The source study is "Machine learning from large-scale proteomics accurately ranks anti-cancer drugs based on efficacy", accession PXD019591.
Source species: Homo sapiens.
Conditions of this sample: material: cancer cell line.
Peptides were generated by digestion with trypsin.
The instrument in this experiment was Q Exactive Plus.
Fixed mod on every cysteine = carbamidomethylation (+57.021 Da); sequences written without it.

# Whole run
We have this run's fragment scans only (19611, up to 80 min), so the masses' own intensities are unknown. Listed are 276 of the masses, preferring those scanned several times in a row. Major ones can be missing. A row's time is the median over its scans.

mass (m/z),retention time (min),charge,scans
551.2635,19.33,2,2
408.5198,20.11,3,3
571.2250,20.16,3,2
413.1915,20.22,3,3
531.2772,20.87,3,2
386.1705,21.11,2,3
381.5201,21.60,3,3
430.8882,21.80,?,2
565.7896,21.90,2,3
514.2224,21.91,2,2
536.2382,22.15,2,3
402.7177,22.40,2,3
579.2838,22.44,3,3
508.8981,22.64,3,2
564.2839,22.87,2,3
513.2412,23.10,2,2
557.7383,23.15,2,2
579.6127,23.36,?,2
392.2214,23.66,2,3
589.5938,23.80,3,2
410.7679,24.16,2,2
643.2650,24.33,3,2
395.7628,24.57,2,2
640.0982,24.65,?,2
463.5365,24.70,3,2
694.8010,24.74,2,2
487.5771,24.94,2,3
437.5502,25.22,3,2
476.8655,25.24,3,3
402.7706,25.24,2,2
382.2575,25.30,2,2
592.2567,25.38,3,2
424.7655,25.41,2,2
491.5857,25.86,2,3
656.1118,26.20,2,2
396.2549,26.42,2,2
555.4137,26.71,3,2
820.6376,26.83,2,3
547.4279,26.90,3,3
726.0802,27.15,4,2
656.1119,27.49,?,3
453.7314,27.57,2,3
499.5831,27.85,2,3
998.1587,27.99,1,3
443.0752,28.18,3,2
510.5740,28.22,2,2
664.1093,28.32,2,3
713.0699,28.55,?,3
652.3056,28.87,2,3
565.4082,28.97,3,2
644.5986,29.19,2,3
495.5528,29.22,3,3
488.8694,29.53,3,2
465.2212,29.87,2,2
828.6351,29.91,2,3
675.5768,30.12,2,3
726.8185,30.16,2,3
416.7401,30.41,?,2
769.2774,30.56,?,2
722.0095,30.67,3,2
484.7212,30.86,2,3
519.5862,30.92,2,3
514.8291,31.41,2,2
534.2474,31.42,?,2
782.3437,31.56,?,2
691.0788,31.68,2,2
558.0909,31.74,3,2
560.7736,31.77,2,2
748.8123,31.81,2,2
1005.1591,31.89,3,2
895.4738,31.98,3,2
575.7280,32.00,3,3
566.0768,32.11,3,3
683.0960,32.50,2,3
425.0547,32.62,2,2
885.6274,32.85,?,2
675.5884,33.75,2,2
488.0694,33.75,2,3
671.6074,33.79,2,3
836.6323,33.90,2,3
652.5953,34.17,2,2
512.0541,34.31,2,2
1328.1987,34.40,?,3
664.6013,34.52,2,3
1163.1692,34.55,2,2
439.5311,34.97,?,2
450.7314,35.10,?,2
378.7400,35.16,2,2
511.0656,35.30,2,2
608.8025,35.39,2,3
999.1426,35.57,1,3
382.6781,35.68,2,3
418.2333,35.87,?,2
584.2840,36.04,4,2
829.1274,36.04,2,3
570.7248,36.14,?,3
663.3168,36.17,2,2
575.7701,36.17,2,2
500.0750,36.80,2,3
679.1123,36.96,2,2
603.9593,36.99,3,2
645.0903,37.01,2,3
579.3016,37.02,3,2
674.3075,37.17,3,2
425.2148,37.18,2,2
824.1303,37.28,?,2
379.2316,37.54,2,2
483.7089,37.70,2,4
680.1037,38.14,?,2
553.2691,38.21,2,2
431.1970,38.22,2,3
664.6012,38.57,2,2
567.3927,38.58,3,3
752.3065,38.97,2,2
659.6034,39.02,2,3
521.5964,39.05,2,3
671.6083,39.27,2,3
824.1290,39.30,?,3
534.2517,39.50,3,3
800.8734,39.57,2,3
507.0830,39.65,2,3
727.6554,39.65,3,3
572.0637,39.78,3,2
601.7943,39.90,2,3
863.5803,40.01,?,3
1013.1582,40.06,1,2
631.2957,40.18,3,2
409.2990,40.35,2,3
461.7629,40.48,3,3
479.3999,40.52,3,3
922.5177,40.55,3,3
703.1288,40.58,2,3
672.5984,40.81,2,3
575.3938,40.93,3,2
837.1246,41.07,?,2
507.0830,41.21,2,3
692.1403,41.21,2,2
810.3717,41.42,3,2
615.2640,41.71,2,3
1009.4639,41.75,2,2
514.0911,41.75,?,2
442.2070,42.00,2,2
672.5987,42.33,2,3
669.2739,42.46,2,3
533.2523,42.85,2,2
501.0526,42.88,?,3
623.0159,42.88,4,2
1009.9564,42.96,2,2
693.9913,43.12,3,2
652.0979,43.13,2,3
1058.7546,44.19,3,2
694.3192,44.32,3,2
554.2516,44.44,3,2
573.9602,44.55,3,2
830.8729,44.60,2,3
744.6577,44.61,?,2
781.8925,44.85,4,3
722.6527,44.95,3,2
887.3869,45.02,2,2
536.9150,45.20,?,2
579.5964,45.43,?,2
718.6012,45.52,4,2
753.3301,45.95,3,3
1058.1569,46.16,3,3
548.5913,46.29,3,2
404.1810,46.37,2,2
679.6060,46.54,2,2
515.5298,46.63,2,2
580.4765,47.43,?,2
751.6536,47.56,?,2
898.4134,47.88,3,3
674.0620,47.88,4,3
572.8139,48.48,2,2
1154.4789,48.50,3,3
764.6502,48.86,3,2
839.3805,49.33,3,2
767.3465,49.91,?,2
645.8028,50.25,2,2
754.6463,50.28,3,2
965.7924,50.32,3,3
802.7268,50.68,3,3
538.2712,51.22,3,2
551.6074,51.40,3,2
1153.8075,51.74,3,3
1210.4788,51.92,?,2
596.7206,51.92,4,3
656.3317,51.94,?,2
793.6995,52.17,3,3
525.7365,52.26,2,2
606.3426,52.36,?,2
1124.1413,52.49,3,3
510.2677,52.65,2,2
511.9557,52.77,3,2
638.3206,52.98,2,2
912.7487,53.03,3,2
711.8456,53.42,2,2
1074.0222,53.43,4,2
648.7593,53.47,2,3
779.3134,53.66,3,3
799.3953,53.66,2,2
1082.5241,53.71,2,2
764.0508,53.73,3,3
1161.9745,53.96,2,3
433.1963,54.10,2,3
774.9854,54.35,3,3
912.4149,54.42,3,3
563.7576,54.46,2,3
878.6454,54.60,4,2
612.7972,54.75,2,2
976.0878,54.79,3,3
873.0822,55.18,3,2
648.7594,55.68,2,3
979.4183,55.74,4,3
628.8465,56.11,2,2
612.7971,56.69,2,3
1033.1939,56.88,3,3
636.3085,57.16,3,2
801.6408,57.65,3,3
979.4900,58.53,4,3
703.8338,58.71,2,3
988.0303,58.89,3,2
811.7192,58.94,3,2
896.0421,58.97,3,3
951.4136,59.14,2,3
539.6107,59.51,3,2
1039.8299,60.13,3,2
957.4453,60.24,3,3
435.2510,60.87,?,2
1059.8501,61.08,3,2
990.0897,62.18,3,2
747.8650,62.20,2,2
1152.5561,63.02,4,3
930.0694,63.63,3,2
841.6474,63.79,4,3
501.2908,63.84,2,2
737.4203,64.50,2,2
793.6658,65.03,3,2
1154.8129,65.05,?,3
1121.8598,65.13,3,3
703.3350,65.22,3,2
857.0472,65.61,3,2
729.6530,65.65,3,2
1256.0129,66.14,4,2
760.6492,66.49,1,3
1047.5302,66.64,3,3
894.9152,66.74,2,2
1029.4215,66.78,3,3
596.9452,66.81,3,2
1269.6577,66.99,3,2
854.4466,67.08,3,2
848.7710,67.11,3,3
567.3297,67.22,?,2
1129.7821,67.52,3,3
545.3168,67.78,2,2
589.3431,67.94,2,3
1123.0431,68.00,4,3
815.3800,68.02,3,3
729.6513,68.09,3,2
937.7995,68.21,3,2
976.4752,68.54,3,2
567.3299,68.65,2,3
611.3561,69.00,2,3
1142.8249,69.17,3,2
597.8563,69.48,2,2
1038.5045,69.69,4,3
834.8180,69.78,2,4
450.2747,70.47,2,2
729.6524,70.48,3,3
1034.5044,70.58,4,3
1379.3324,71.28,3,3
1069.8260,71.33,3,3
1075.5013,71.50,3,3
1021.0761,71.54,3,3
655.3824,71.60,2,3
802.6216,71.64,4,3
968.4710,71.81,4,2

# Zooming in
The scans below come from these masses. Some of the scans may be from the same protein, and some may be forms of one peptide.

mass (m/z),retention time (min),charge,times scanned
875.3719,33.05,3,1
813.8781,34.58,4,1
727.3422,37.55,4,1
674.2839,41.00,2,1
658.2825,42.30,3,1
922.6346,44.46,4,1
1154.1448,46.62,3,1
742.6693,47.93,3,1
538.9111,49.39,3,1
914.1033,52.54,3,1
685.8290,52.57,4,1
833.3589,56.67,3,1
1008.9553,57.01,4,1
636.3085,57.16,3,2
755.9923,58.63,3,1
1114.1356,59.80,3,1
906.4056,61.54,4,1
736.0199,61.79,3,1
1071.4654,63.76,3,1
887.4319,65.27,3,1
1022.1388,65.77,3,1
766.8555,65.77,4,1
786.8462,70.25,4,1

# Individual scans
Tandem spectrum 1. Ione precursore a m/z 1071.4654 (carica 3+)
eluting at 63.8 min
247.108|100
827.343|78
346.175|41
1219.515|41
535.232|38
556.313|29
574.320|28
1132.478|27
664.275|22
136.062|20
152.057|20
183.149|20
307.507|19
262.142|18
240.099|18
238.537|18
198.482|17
Putative peptide: YTVPLPSPVQDSENLS[+79.9663]GESGTFYEGTDDK (tentative, 40%) / YTVPLPS[+79.9663]PVQDSENLSGESGTFYEGTDDK (doubtful, 30%) / YTVPLPSPVQDS[+79.9663]ENLSGESGTFYEGTDDK (doubtful, 10%) / YT[+79.9663]VPLPSPVQDSENLSGESGTFYEGTDDK (doubtful, 10%)
The site of the modification is ambiguous.
Source protein: Microtubule-associated protein 2 (MAP2, P11137)
Fragment assignments (top candidate): 247.11 b2-H2O; 262.14 y2; 346.18 b3-H2O; 535.23 y5; 556.31 b5-H2O; 574.32 b5; 664.28 y6; 827.34 y7; 1132.48 y10; 1219.52 y11

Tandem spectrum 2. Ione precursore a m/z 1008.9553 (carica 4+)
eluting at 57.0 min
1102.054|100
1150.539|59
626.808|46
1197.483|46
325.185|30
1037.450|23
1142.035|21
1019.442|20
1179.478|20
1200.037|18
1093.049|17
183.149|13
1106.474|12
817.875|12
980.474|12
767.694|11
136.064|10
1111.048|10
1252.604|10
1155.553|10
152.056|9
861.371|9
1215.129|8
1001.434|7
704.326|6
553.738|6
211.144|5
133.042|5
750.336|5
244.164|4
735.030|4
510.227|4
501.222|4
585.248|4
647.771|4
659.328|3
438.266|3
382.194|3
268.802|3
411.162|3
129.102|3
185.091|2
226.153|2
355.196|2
Putative peptide: EGPTDHLESACPLNLPLQNNHTAADMYLS[+79.9663]PVRS[+79.9663]PK (tentative, 50%) / EGPTDHLESACPLNLPLQNNHTAADMY[+79.9663]LSPVRS[+79.9663]PK (doubtful, 25%) / EGPTDHLESACPLNLPLQNNHT[+79.9663]AADMYLSPVRS[+79.9663]PK (doubtful, 10%)
The site of the modification is ambiguous.
Source protein: Retinoblastoma-associated protein (RB1, P06400)
Fragment assignments (top candidate): 129.10 y1-H2O; 133.04 immonium C(cam); 226.15 y2-H2O; 244.16 y2; 325.19 PLN internal; 382.19 y6 2+; 411.16 y3; 438.27 PLNL internal; 510.23 b10-H2O 2+; 647.77 b12 2+; 750.34 b7; 817.88 b15 2+; 861.37 b8-H2O; 1019.44 b10-H2O; 1037.45 b10; 1179.48 b11-H2O; 1197.48 b11; 1200.04 y20 2+

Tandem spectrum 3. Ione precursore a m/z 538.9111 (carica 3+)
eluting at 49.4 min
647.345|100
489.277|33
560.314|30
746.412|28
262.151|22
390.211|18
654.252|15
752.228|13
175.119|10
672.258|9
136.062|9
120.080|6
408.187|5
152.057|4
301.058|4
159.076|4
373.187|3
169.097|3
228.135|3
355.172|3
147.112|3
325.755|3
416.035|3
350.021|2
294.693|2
Putative peptide: MDS[+79.9663]PSATVVSAVQSR (leaning, 75%) / MDSPS[+79.9663]ATVVSAVQSR (doubtful, 20%)
The site of the modification is ambiguous.
Source protein: Keratin, type II cytoskeletal 80 (KRT80, Q6KB66) (or a close relative), a common contaminant
Fragment assignments (top candidate): 159.08 SA internal; 175.12 y1; 228.14 VQ internal; 262.15 y2; 373.19 y3-NH3; 390.21 y3; 489.28 y4; 560.31 y5; 647.35 y6; 672.26 b7-H3PO4; 746.41 y7; 752.23 b7-H2O

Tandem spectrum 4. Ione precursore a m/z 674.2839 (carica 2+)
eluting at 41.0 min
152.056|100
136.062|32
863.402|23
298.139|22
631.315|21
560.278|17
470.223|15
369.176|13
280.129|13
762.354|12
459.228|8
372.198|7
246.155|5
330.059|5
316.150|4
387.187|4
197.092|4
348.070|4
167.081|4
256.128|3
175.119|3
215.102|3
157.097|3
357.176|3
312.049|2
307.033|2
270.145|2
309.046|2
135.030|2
Putative peptide: [+42.0106]-ATTATMATSGS[+79.9663]AR (fairly confident, 85%) / [+42.0106]-ATTATMATS[+79.9663]GSAR (doubtful, 10%)
The site of the modification is ambiguous.
Source protein: Eukaryotic initiation factor 4A-III (EIF4A3, P38919)
Fragment assignments (top candidate): 175.12 y1; 197.09 b2-H2O; 215.10 b2; 246.16 y2; 298.14 b3-H2O; 316.15 b3; 369.18 b4-H2O; 372.20 y4-H3PO4; 387.19 b4; 459.23 y5-H3PO4; 470.22 b5-H2O; 560.28 y6-H3PO4; 631.32 y7-H3PO4; 762.35 y8-H3PO4; 863.40 y9-H3PO4

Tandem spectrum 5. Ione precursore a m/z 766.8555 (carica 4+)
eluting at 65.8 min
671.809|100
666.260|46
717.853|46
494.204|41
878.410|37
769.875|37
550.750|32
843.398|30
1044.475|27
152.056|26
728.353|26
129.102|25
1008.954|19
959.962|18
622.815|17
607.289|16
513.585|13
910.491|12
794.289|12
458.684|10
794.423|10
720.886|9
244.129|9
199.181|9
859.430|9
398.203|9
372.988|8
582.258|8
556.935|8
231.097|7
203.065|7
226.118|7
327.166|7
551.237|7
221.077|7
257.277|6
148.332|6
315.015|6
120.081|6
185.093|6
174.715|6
Putative peptide: RGSS[+79.9663]PDVHALLEITEESDAVLVDKSDSD (leaning, 80%) / RGS[+79.9663]SPDVHALLEITEESDAVLVDKSDSD (doubtful, 15%)
The site of the modification is ambiguous.
Source protein: Caveolae-associated protein 1 (CAVIN1, Q6NZI2)
Fragment assignments (top candidate): 203.07 y2-H2O; 221.08 y2; 231.10 TE internal; 244.13 DK internal; 458.68 b8 2+; 494.20 b9 2+; 550.75 b10 2+; 551.24 y5; 582.26 b6-H3PO4; 607.29 b11 2+; 622.82 b12-H3PO4 2+; 666.26 y6; 671.81 b12 2+; 728.35 b13 2+; 769.88 b14-H2O 2+; 794.42 b15-H3PO4 2+; 843.40 b15 2+; 878.41 y8; 959.96 b18-H3PO4 2+; 1008.95 b18 2+; 1044.48 b19 2+

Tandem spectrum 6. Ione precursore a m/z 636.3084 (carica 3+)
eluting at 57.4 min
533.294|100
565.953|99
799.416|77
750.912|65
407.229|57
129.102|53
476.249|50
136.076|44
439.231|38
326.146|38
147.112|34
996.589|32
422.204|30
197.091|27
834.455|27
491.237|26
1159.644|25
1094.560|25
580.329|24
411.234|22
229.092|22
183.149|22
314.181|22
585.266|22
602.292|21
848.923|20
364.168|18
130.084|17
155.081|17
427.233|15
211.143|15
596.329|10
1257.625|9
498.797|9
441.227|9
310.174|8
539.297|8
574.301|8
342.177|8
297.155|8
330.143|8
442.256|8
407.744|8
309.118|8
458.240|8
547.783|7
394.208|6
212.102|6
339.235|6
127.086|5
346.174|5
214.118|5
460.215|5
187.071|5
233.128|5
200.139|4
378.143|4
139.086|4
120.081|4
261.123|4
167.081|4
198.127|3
Putative peptide: IPGGNIYIS[+79.9663]PLKS[+79.9663]PYK (confident, 99%)
Source protein: Retinoblastoma-associated protein (RB1, P06400)
Fragment assignments: 129.10 y1-H2O; 130.08 y1-NH3; 136.08 immonium Y; 147.11 y1; 183.15 a2; 211.14 b2; 212.10 PGG internal; 229.09 GGN internal; 310.17 y2; 326.15 PGGN internal; 339.24 PLK internal; 342.18 GGNI internal; 378.14 IS[+79.9663]P internal; 407.23 y3; 407.74 y7-H3PO4 2+; 411.23 a5; 422.20 b5-NH3; 439.23 b5; 476.25 y4-H3PO4; 491.24 y8-H3PO4 2+; 547.78 y9-H3PO4 2+; 602.29 PGGNIY internal; 1094.56 y9-H3PO4; 1257.63 y10-H3PO4

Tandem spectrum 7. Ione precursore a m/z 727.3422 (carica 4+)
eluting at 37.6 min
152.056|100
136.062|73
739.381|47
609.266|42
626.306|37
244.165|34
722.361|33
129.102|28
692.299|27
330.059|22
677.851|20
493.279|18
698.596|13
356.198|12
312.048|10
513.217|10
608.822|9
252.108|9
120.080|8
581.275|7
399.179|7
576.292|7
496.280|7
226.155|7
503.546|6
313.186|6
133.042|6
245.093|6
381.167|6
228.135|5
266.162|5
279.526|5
Putative peptide: FNHNLLPSETAHKPDLSSKT[+79.9663]PTS[+79.9663]PK (tentative, 60%) / FNHNLLPSETAHKPDLSS[+79.9663]KTPTS[+79.9663]PK (doubtful, 10%) / FNHNLLPSETAHKPDLS[+79.9663]SKTPTS[+79.9663]PK (doubtful, 5%)
The site of the modification is ambiguous.
Source protein: Tight junction protein 1 (TJP1, Q07157), if the peptide is right
Fragment assignments (top candidate): 120.08 immonium F; 129.10 y1-H2O; 226.16 y2-H2O; 228.14 NL internal; 244.17 y2; 245.09 b2-NH3; 252.11 NH internal; 266.16 HK internal; 313.19 y3-H3PO4; 381.17 b3-H2O; 399.18 b3; 513.22 b4; 609.27 y5; 626.31 b5; 692.30 y6-H3PO4; 722.36 b6-NH3; 739.38 b6

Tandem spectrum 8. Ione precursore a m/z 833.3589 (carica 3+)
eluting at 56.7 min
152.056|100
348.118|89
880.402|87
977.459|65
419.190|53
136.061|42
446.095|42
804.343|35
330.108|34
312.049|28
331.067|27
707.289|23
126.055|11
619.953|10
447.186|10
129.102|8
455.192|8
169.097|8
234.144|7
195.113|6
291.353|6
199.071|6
Putative peptide: unassigned

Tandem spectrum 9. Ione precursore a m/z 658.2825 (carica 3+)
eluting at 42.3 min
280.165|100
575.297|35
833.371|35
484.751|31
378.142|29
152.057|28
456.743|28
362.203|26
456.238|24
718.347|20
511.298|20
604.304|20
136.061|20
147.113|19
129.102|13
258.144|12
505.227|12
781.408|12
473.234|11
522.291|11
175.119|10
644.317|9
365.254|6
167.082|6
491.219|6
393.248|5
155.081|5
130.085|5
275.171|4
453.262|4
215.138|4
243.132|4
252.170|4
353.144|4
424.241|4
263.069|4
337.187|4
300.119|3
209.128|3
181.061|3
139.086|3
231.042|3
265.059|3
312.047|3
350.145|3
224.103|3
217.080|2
Putative peptide: S[+79.9663]PLIESTANM[+15.9949]DNNQSQK (confident, 99%)
Source protein: Protein phosphatase 1 regulatory subunit 12A (PPP1R12A, O14974)
Fragment assignments: 129.10 y1-H2O; 130.09 y1-NH3; 147.11 y1; 167.08 b2-H3PO4; 215.14 IE-CO internal; 217.08 ES internal; 243.13 IE internal; 258.14 y2-NH3; 263.07 M[+15.9949]D internal; 265.06 b2; 275.17 y2; 280.17 b3-H3PO4; 350.15 a3; 362.20 y3; 378.14 b3; 393.25 b4-H3PO4; 473.23 y4-NH3; 522.29 b5-H3PO4; 604.30 y5; 718.35 y6; 781.41 b8-H3PO4; 833.37 y7

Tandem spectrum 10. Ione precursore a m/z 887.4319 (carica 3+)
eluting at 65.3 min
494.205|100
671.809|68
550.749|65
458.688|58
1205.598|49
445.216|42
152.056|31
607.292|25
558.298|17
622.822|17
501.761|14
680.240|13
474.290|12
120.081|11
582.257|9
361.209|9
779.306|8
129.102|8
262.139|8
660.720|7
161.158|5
Putative peptide: RGSS[+79.9663]PDVHALLEITEESDAVLVDK (leaning, 70%) / RGS[+79.9663]SPDVHALLEITEESDAVLVDK (doubtful, 20%)
The site of the modification is ambiguous.
Source protein: Caveolae-associated protein 1 (CAVIN1, Q6NZI2)
Fragment assignments (top candidate): 129.10 y1-H2O; 262.14 y2; 361.21 y3; 445.22 b9-H3PO4 2+; 458.69 b8 2+; 474.29 y4; 494.21 b9 2+; 501.76 b10-H3PO4 2+; 550.75 b10 2+; 558.30 b11-H3PO4 2+; 582.26 b6-H3PO4; 607.29 b11 2+; 622.82 b12-H3PO4 2+; 671.81 b12 2+; 680.24 b6; 779.31 b7; 1205.60 y11

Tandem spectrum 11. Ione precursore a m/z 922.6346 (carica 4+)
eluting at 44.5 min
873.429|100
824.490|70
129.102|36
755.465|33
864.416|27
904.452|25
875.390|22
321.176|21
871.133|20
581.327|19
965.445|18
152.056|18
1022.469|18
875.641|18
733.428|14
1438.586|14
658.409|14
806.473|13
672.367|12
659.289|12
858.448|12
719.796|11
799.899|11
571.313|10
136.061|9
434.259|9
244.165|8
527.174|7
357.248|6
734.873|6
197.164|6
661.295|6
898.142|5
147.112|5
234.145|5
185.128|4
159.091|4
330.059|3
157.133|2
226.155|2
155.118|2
Putative peptide: KIALESEGRPEEQMESDNCS[+79.9663]GGDDDWTHLSSK (fairly confident, 90%)
Source protein: Sequestosome-1 (SQSTM1, Q13501)
Fragment assignments: 129.10 y1-H2O; 147.11 y1; 159.09 immonium W; 234.15 y2; 321.18 y3; 434.26 y4; 659.29 y12 2+; 672.37 y6; 799.90 b14 2+; 858.45 y7; 864.42 b15 2+; 898.14 precursor-H3PO4 4+; 965.45 b17 2+; 1022.47 b18 2+

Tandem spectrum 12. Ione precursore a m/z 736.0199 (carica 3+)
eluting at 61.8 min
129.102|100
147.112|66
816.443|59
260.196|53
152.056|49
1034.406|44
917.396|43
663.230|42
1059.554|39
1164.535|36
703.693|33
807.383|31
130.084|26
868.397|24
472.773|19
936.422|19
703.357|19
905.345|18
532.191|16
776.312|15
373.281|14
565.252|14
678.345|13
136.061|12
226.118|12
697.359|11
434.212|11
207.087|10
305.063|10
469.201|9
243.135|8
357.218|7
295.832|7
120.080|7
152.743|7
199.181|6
Putative peptide: HS[+79.9663]NLMLEELDKAQEDILK (confident, 99%)
Source protein: Band 4.1-like protein 2 (EPB41L2, O43491)
Fragment assignments: 129.10 y1-H2O; 130.08 y1-NH3; 147.11 y1; 207.09 b2-H3PO4; 243.14 LE internal; 260.20 y2; 305.06 b2; 373.28 y3; 434.21 b4-H3PO4; 472.77 y8 2+; 532.19 b4; 565.25 b5-H3PO4; 663.23 b5; 678.35 b6-H3PO4; 703.36 precursor-H3PO4 3+; 703.69 precursor-H3PO4 3+ 13C; 776.31 b6; 807.38 b7-H3PO4; 816.44 y7; 868.40 b15-H3PO4 2+; 905.35 b7; 917.40 b15 2+; 936.42 b8-H3PO4; 1034.41 b8; 1059.55 y9; 1164.54 b10-H3PO4

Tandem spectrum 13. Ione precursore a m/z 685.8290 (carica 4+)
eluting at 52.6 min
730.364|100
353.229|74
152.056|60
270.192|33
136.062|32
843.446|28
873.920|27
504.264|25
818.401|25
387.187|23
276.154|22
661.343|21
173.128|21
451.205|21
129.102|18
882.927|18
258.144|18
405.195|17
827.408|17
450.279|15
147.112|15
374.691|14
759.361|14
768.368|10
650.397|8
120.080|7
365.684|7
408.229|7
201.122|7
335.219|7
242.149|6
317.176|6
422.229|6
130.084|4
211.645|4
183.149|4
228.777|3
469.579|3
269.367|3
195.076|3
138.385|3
Putative peptide: RIT[+79.9663]PLS[+79.9663]LQTQGSSHETLNIVEEK (tentative, 50%) / RIT[+79.9663]PLSLQTQGSSHET[+79.9663]LNIVEEK (doubtful, 10%) / RIT[+79.9663]PLSLQTQGSS[+79.9663]HETLNIVEEK (doubtful, 10%) / RIT[+79.9663]PLSLQTQGS[+79.9663]SHETLNIVEEK (doubtful, 10%)
The site of the modification is ambiguous.
Source protein: Band 4.1-like protein 2 (EPB41L2, O43491)
Fragment assignments (top candidate): 129.10 y1-H2O; 130.08 y1-NH3; 147.11 y1; 242.15 LQ internal; 258.14 y2-H2O; 270.19 b2; 276.15 y2; 353.23 b3-H3PO4; 365.68 b6-H3PO4 2+; 387.19 y3-H2O; 405.20 y3; 422.23 b7-H3PO4 2+; 450.28 b4-H3PO4; 451.21 b3; 504.26 y4; 661.34 b5; 730.36 b6-H3PO4; 827.41 y15-H2O 2+; 843.45 b7-H3PO4

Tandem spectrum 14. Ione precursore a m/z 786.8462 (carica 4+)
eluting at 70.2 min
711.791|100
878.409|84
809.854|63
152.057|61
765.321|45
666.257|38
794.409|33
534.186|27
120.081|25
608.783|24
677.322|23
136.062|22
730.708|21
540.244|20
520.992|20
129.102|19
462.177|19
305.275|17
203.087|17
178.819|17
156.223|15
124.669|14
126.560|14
Putative peptide: RGS[+79.9663]S[+79.9663]PDVHALLEITEESDAVLVDKSDSD (tentative, 55%)
Source protein: Caveolae-associated protein 1 (CAVIN1, Q6NZI2), if the peptide is right
Fragment assignments: 534.19 b9 2+; 666.26 y6; 711.79 b12 2+; 765.32 y7; 809.85 b14-H2O 2+; 878.41 y8

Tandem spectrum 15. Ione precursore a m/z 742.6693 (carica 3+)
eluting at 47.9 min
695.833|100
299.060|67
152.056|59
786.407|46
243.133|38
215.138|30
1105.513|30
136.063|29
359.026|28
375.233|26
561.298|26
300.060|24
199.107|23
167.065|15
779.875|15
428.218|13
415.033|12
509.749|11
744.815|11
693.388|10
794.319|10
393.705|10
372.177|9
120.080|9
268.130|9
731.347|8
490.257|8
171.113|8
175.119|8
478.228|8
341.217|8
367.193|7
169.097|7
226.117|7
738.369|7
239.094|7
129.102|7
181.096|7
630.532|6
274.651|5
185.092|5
Putative peptide: LEEPTPAPSTSYS[+79.9663]PQADSLR (confident, 99%)
Source protein: Tight junction protein 1 (TJP1, Q07157)
Fragment assignments: 169.10 PA internal; 171.11 PT-CO internal; 175.12 y1; 181.10 PT-H2O internal; 185.09 PS internal; 199.11 PT internal; 215.14 a2; 226.12 PQ internal; 243.13 b2; 367.19 PTPA internal; 372.18 b3; 375.23 y3; 393.71 y7 2+; 428.22 y8-H3PO4 2+; 490.26 y4; 509.75 y9-H3PO4 2+; 561.30 y5; 695.83 y13-H3PO4 2+; 731.35 y14-H3PO4 2+; 738.37 b7; 744.82 y13 2+; 779.88 y15-H3PO4 2+; 786.41 y7; 1105.51 y10-H3PO4

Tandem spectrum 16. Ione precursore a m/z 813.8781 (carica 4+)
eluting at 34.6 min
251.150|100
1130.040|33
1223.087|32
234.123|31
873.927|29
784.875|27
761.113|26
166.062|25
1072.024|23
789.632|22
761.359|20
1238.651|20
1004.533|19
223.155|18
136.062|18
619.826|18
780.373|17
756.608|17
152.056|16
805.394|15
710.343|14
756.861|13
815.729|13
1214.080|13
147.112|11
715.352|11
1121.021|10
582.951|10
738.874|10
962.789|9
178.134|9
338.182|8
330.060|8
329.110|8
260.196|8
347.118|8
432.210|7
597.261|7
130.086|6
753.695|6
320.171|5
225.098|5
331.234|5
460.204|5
Putative peptide: LHSDSGISVDS[+79.9663]QSLHDQQPHTQTASGQALK (tentative, 55%) / LHSDSGISVDSQS[+79.9663]LHDQQPHTQTASGQALK (doubtful, 30%) / LHSDSGIS[+79.9663]VDSQSLHDQQPHTQTASGQALK (doubtful, 5%)
The site of the modification is ambiguous.
Source protein: Tumor necrosis factor receptor superfamily member 16 (NGFR, P08138)
Fragment assignments (top candidate): 130.09 y1-NH3; 147.11 y1; 223.16 a2; 225.10 HS internal; 251.15 b2; 260.20 y2; 320.17 b3-H2O; 331.23 y3; 338.18 b3; 347.12 SDSG internal; 582.95 y16 3+; 597.26 b6; 619.83 y12 2+; 710.34 b7; 738.87 y14-H2O 2+; 805.39 y15 2+; 873.93 y16 2+; 1004.53 y10; 1130.04 y21-H3PO4 2+; 1223.09 y23-H3PO4 2+; 1238.65 y12

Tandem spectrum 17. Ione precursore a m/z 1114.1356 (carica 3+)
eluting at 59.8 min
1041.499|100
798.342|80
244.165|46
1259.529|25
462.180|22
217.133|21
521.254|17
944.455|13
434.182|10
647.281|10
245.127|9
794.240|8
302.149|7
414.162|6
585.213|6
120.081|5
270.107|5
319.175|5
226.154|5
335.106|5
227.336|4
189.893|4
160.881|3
Putative peptide: [+42.0106]-ASSSGSS[+79.9663]PRPAPDENEFPFGCPPTVCQDPK (doubtful, 25%) / [+42.0106]-ASS[+79.9663]SGSSPRPAPDENEFPFGCPPTVCQDPK (doubtful, 10%) / [+42.0106]-AS[+79.9663]SSGSSPRPAPDENEFPFGCPPTVCQDPK (doubtful, 10%) / [+42.0106]-ASSS[+79.9663]GSSPRPAPDENEFPFGCPPTVCQDPK (doubtful, 5%)
The site of the modification is ambiguous.
Source protein: TNF receptor-associated factor 1 (TRAF1, Q13077), if the peptide is right
Fragment assignments (top candidate): 120.08 immonium F; 217.13 FP-CO internal; 226.15 y2-H2O; 244.17 y2; 245.13 FP internal; 270.11 b3-H2O; 302.15 PFG internal; 414.16 b5-H2O; 462.18 PFGC internal; 521.25 y9 2+; 585.21 PDENE internal; 647.28 y5; 944.46 y8; 1041.50 y9

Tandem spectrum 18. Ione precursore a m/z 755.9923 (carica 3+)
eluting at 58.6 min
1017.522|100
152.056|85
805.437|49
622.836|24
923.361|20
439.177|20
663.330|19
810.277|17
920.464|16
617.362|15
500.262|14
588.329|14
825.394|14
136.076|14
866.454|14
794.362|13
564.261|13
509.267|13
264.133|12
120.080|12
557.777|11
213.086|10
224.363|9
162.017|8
Putative peptide: RGS[+79.9663]GDTS[+79.9663]SLIDPDTSLSELR (doubtful, 20%) / RGS[+79.9663]GDTSS[+79.9663]LIDPDTSLSELR (doubtful, 20%) / RGSGDT[+79.9663]S[+79.9663]SLIDPDTSLSELR (doubtful, 10%) / RGSGDTS[+79.9663]S[+79.9663]LIDPDTSLSELR (doubtful, 10%)
The site of the modification is ambiguous.
Source protein: Leucine-rich repeat flightless-interacting protein 2 (LRRFIP2, Q9Y608), if the peptide is right
Fragment assignments (top candidate): 213.09 DP internal; 500.26 y9-H2O 2+; 509.27 y9 2+; 557.78 y10-H2O 2+; 617.36 y5; 805.44 y7; 810.28 b8-H3PO4; 920.46 y8; 923.36 b9-H3PO4; 1017.52 y9

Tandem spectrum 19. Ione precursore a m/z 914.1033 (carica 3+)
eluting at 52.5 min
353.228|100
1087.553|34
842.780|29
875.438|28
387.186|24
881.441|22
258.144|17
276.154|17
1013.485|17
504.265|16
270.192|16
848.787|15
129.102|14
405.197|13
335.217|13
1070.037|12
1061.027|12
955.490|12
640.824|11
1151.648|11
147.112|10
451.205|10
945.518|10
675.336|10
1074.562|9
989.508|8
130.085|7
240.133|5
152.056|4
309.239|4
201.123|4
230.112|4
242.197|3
Putative peptide: RIT[+79.9663]PLSLQTQGSS[+79.9663]HETLNIVEEK (tentative, 55%) / RIT[+79.9663]PLSLQTQGS[+79.9663]SHETLNIVEEK (doubtful, 25%) / RIT[+79.9663]PLSLQT[+79.9663]QGSSHETLNIVEEK (doubtful, 10%)
The site of the modification is ambiguous.
Source protein: Band 4.1-like protein 2 (EPB41L2, O43491)
Fragment assignments (top candidate): 129.10 y1-H2O; 130.09 y1-NH3; 147.11 y1; 201.12 LS internal; 230.11 QT internal; 242.20 a2; 258.14 y2-H2O; 270.19 b2; 276.15 y2; 353.23 b3-H3PO4; 387.19 y3-H2O; 405.20 y3; 451.21 b3; 504.27 y4; 640.82 y11-H3PO4 2+; 881.44 precursor-H3PO4 3+; 945.52 y8; 989.51 b8; 1013.49 b18-H3PO4 2+; 1070.04 b19-H3PO4 2+; 1074.56 y9

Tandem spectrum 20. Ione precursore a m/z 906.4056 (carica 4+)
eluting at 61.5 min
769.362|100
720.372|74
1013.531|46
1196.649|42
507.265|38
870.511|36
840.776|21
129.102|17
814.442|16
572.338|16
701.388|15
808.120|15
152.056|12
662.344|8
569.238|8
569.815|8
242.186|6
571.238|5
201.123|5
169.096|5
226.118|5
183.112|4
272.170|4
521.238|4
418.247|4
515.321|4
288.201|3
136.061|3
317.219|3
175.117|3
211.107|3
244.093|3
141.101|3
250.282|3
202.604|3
Putative peptide: EVDPS[+79.9663]TGELQSLQM[+15.9949]PESEGPSSLDPSQEGPTGLK (doubtful, 15%) / EVDPSTGELQSLQM[+15.9949]PESEGPSS[+79.9663]LDPSQEGPTGLK (doubtful, 10%) / EVDPSTGELQS[+79.9663]LQM[+15.9949]PESEGPSSLDPSQEGPTGLK (doubtful, 10%) / EVDPSTGELQSLQM[+15.9949]PES[+79.9663]EGPSSLDPSQEGPTGLK (doubtful, 5%)
The site of the modification is ambiguous.
Source protein: Sequestosome-1 (SQSTM1, Q13501), if the peptide is right
Fragment assignments (top candidate): 129.10 y1-H2O; 201.12 a2; 211.11 b2-H2O; 242.19 y2-H2O; 317.22 y3; 507.27 y10 2+; 515.32 y5; 572.34 y6; 701.39 y7; 1013.53 y10

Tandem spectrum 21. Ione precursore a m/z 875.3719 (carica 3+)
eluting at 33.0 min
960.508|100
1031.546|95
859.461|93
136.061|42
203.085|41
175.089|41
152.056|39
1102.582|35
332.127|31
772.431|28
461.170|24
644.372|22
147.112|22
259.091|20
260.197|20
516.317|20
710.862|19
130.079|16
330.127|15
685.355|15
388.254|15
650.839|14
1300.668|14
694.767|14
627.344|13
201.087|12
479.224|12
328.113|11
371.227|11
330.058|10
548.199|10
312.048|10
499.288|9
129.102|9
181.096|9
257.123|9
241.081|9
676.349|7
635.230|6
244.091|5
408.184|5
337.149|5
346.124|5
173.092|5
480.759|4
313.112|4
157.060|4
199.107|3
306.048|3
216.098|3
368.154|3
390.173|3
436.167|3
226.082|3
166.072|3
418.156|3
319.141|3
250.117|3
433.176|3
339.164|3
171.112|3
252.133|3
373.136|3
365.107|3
Putative peptide: MAEESSSSSSSSS[+79.9663]PTAATSQQQQLK (fairly confident, 85%)
Source protein: Cullin-4B (CUL4B, Q13620)
Fragment assignments: 129.10 y1-H2O; 147.11 y1; 171.11 PT-CO internal; 173.09 TA internal; 175.09 a2; 181.10 PT-H2O internal; 199.11 PT internal; 201.09 AE internal; 203.09 b2; 216.10 SQ internal; 241.08 EE-H2O internal; 257.12 QQ internal; 259.09 EE internal; 260.20 y2; 328.11 EES-H2O internal; 330.13 AEE internal; 332.13 b3; 346.12 EES internal; 371.23 y3-NH3; 388.25 y3; 433.18 a4; 461.17 b4; 480.76 y8 2+; 499.29 y4-NH3; 516.32 y4; 548.20 b5; 627.34 y5-NH3; 635.23 b6; 644.37 y5; 650.84 y12 2+; 685.36 y13-H3PO4 2+; 772.43 y6; 859.46 y7; 960.51 y8; 1031.55 y9; 1102.58 y10

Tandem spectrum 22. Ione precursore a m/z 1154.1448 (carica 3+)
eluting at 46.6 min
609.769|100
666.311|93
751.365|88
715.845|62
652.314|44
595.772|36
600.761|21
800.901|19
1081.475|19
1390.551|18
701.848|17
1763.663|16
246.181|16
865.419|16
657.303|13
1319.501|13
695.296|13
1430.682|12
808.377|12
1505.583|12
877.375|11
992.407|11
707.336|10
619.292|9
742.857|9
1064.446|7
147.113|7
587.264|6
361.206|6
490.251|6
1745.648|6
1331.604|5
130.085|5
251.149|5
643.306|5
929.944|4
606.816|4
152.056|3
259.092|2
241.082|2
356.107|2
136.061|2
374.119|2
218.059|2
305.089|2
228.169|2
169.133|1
Putative peptide: CGSGPVHISGQHLVAVEEDAES[+79.9663]EDEEEEDVK (confident, 99%)
Source protein: Nucleophosmin (NPM1, P06748)
Fragment assignments: 130.09 y1-NH3; 147.11 y1; 218.06 b2; 228.17 y2-H2O; 246.18 y2; 305.09 b3; 356.11 EED-H2O internal; 361.21 y3; 374.12 EED internal; 490.25 y4; 600.76 b12-NH3 2+; 619.29 y5; 657.30 b13-NH3 2+; 695.30 b7; 808.38 b8; 877.38 y7; 992.41 y8; 1319.50 y11-H3PO4; 1390.55 y12-H3PO4; 1505.58 y13-H3PO4; 1763.66 y15-H3PO4

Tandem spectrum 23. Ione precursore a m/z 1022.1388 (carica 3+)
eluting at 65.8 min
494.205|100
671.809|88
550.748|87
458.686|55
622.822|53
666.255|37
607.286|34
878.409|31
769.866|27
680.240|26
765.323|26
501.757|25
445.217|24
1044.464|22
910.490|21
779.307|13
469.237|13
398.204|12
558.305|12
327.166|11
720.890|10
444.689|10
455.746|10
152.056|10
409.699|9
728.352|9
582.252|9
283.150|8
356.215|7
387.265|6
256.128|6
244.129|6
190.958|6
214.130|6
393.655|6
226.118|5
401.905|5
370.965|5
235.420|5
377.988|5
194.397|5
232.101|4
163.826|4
Putative peptide: RGSS[+79.9663]PDVHALLEITEESDAVLVDKSDSD (tentative, 55%) / RGS[+79.9663]SPDVHALLEITEESDAVLVDKSDSD (doubtful, 35%)
The site of the modification is ambiguous.
Source protein: Caveolae-associated protein 1 (CAVIN1, Q6NZI2)
Fragment assignments (top candidate): 214.13 b2; 244.13 DK internal; 283.15 b3-H2O; 356.22 LLE internal; 409.70 b8-H3PO4 2+; 445.22 b9-H3PO4 2+; 458.69 b8 2+; 494.21 b9 2+; 501.76 b10-H3PO4 2+; 550.75 b10 2+; 558.31 b11-H3PO4 2+; 607.29 b11 2+; 622.82 b12-H3PO4 2+; 666.26 y6; 671.81 b12 2+; 680.24 b6; 728.35 b13 2+; 765.32 y7; 769.87 b14-H2O 2+; 779.31 b7; 878.41 y8; 1044.46 b19 2+

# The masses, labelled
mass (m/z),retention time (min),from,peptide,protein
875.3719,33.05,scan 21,MAEESSSSSSSSS[+79.9663]PTAATSQQQQLK,CUL4B
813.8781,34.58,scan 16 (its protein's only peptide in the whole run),LHSDSGISVDS[+79.9663]QSLHDQQPHTQTASGQALK (site uncertain),NGFR (rests on one peptide)
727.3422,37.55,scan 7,FNHNLLPSETAHKPDLSSKT[+79.9663]PTS[+79.9663]PK (uncertain),"TJP1, if the peptide is right"
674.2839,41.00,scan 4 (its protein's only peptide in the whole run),[+42.0106]-ATTATMATSGS[+79.9663]AR (site uncertain),EIF4A3 (rests on one peptide)
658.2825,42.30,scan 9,S[+79.9663]PLIESTANM[+15.9949]DNNQSQK,PPP1R12A
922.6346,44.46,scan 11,KIALESEGRPEEQMESDNCS[+79.9663]GGDDDWTHLSSK,SQSTM1
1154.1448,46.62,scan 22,CGSGPVHISGQHLVAVEEDAES[+79.9663]EDEEEEDVK,NPM1
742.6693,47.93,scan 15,LEEPTPAPSTSYS[+79.9663]PQADSLR,TJP1
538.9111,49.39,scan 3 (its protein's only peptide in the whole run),MDS[+79.9663]PSATVVSAVQSR (site uncertain),"KRT80 (or a close relative), a contaminant (rests on one peptide)"
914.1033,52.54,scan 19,RIT[+79.9663]PLSLQTQGSS[+79.9663]HETLNIVEEK (site uncertain),EPB41L2
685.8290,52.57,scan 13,RIT[+79.9663]PLS[+79.9663]LQTQGSSHETLNIVEEK (site uncertain),EPB41L2
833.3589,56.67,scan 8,no label,-
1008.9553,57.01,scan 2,EGPTDHLESACPLNLPLQNNHTAADMYLS[+79.9663]PVRS[+79.9663]PK (site uncertain),RB1
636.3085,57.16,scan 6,IPGGNIYIS[+79.9663]PLKS[+79.9663]PYK,RB1
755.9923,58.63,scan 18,RGS[+79.9663]GDTS[+79.9663]SLIDPDTSLSELR (only a guess),"LRRFIP2, if the peptide is right"
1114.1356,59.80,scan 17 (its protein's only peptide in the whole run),[+42.0106]-ASSSGSS[+79.9663]PRPAPDENEFPFGCPPTVCQDPK (only a guess),"TRAF1, if the peptide is right (rests on one peptide)"
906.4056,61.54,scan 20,EVDPS[+79.9663]TGELQSLQM[+15.9949]PESEGPSSLDPSQEGPTGLK (only a guess),"SQSTM1, if the peptide is right"
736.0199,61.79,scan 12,HS[+79.9663]NLMLEELDKAQEDILK,EPB41L2
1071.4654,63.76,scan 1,YTVPLPSPVQDSENLS[+79.9663]GESGTFYEGTDDK (site uncertain),MAP2
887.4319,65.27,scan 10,RGSS[+79.9663]PDVHALLEITEESDAVLVDK (site uncertain),CAVIN1
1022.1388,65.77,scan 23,RGSS[+79.9663]PDVHALLEITEESDAVLVDKSDSD (site uncertain),CAVIN1
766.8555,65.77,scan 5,RGSS[+79.9663]PDVHALLEITEESDAVLVDKSDSD (site uncertain),CAVIN1
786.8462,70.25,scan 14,RGS[+79.9663]S[+79.9663]PDVHALLEITEESDAVLVDKSDSD (uncertain),"CAVIN1, if the peptide is right"

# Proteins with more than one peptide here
- Scans 2 and 6: 2 peptides of Retinoblastoma-associated protein (RB1, P06400). These scans cover residues 580-614 and 799-814 of its 928 residues.
- Scans 5, 10 and 23: 2 peptides of Caveolae-associated protein 1 (CAVIN1, Q6NZI2). These scans cover residues 363-390 of its 390 residues. Scan 14 may belong here too.
- Scans 12, 13 and 19: 2 peptides of Band 4.1-like protein 2 (EPB41L2, O43491). These scans cover residues 626-643 and 671-693 of its 1005 residues.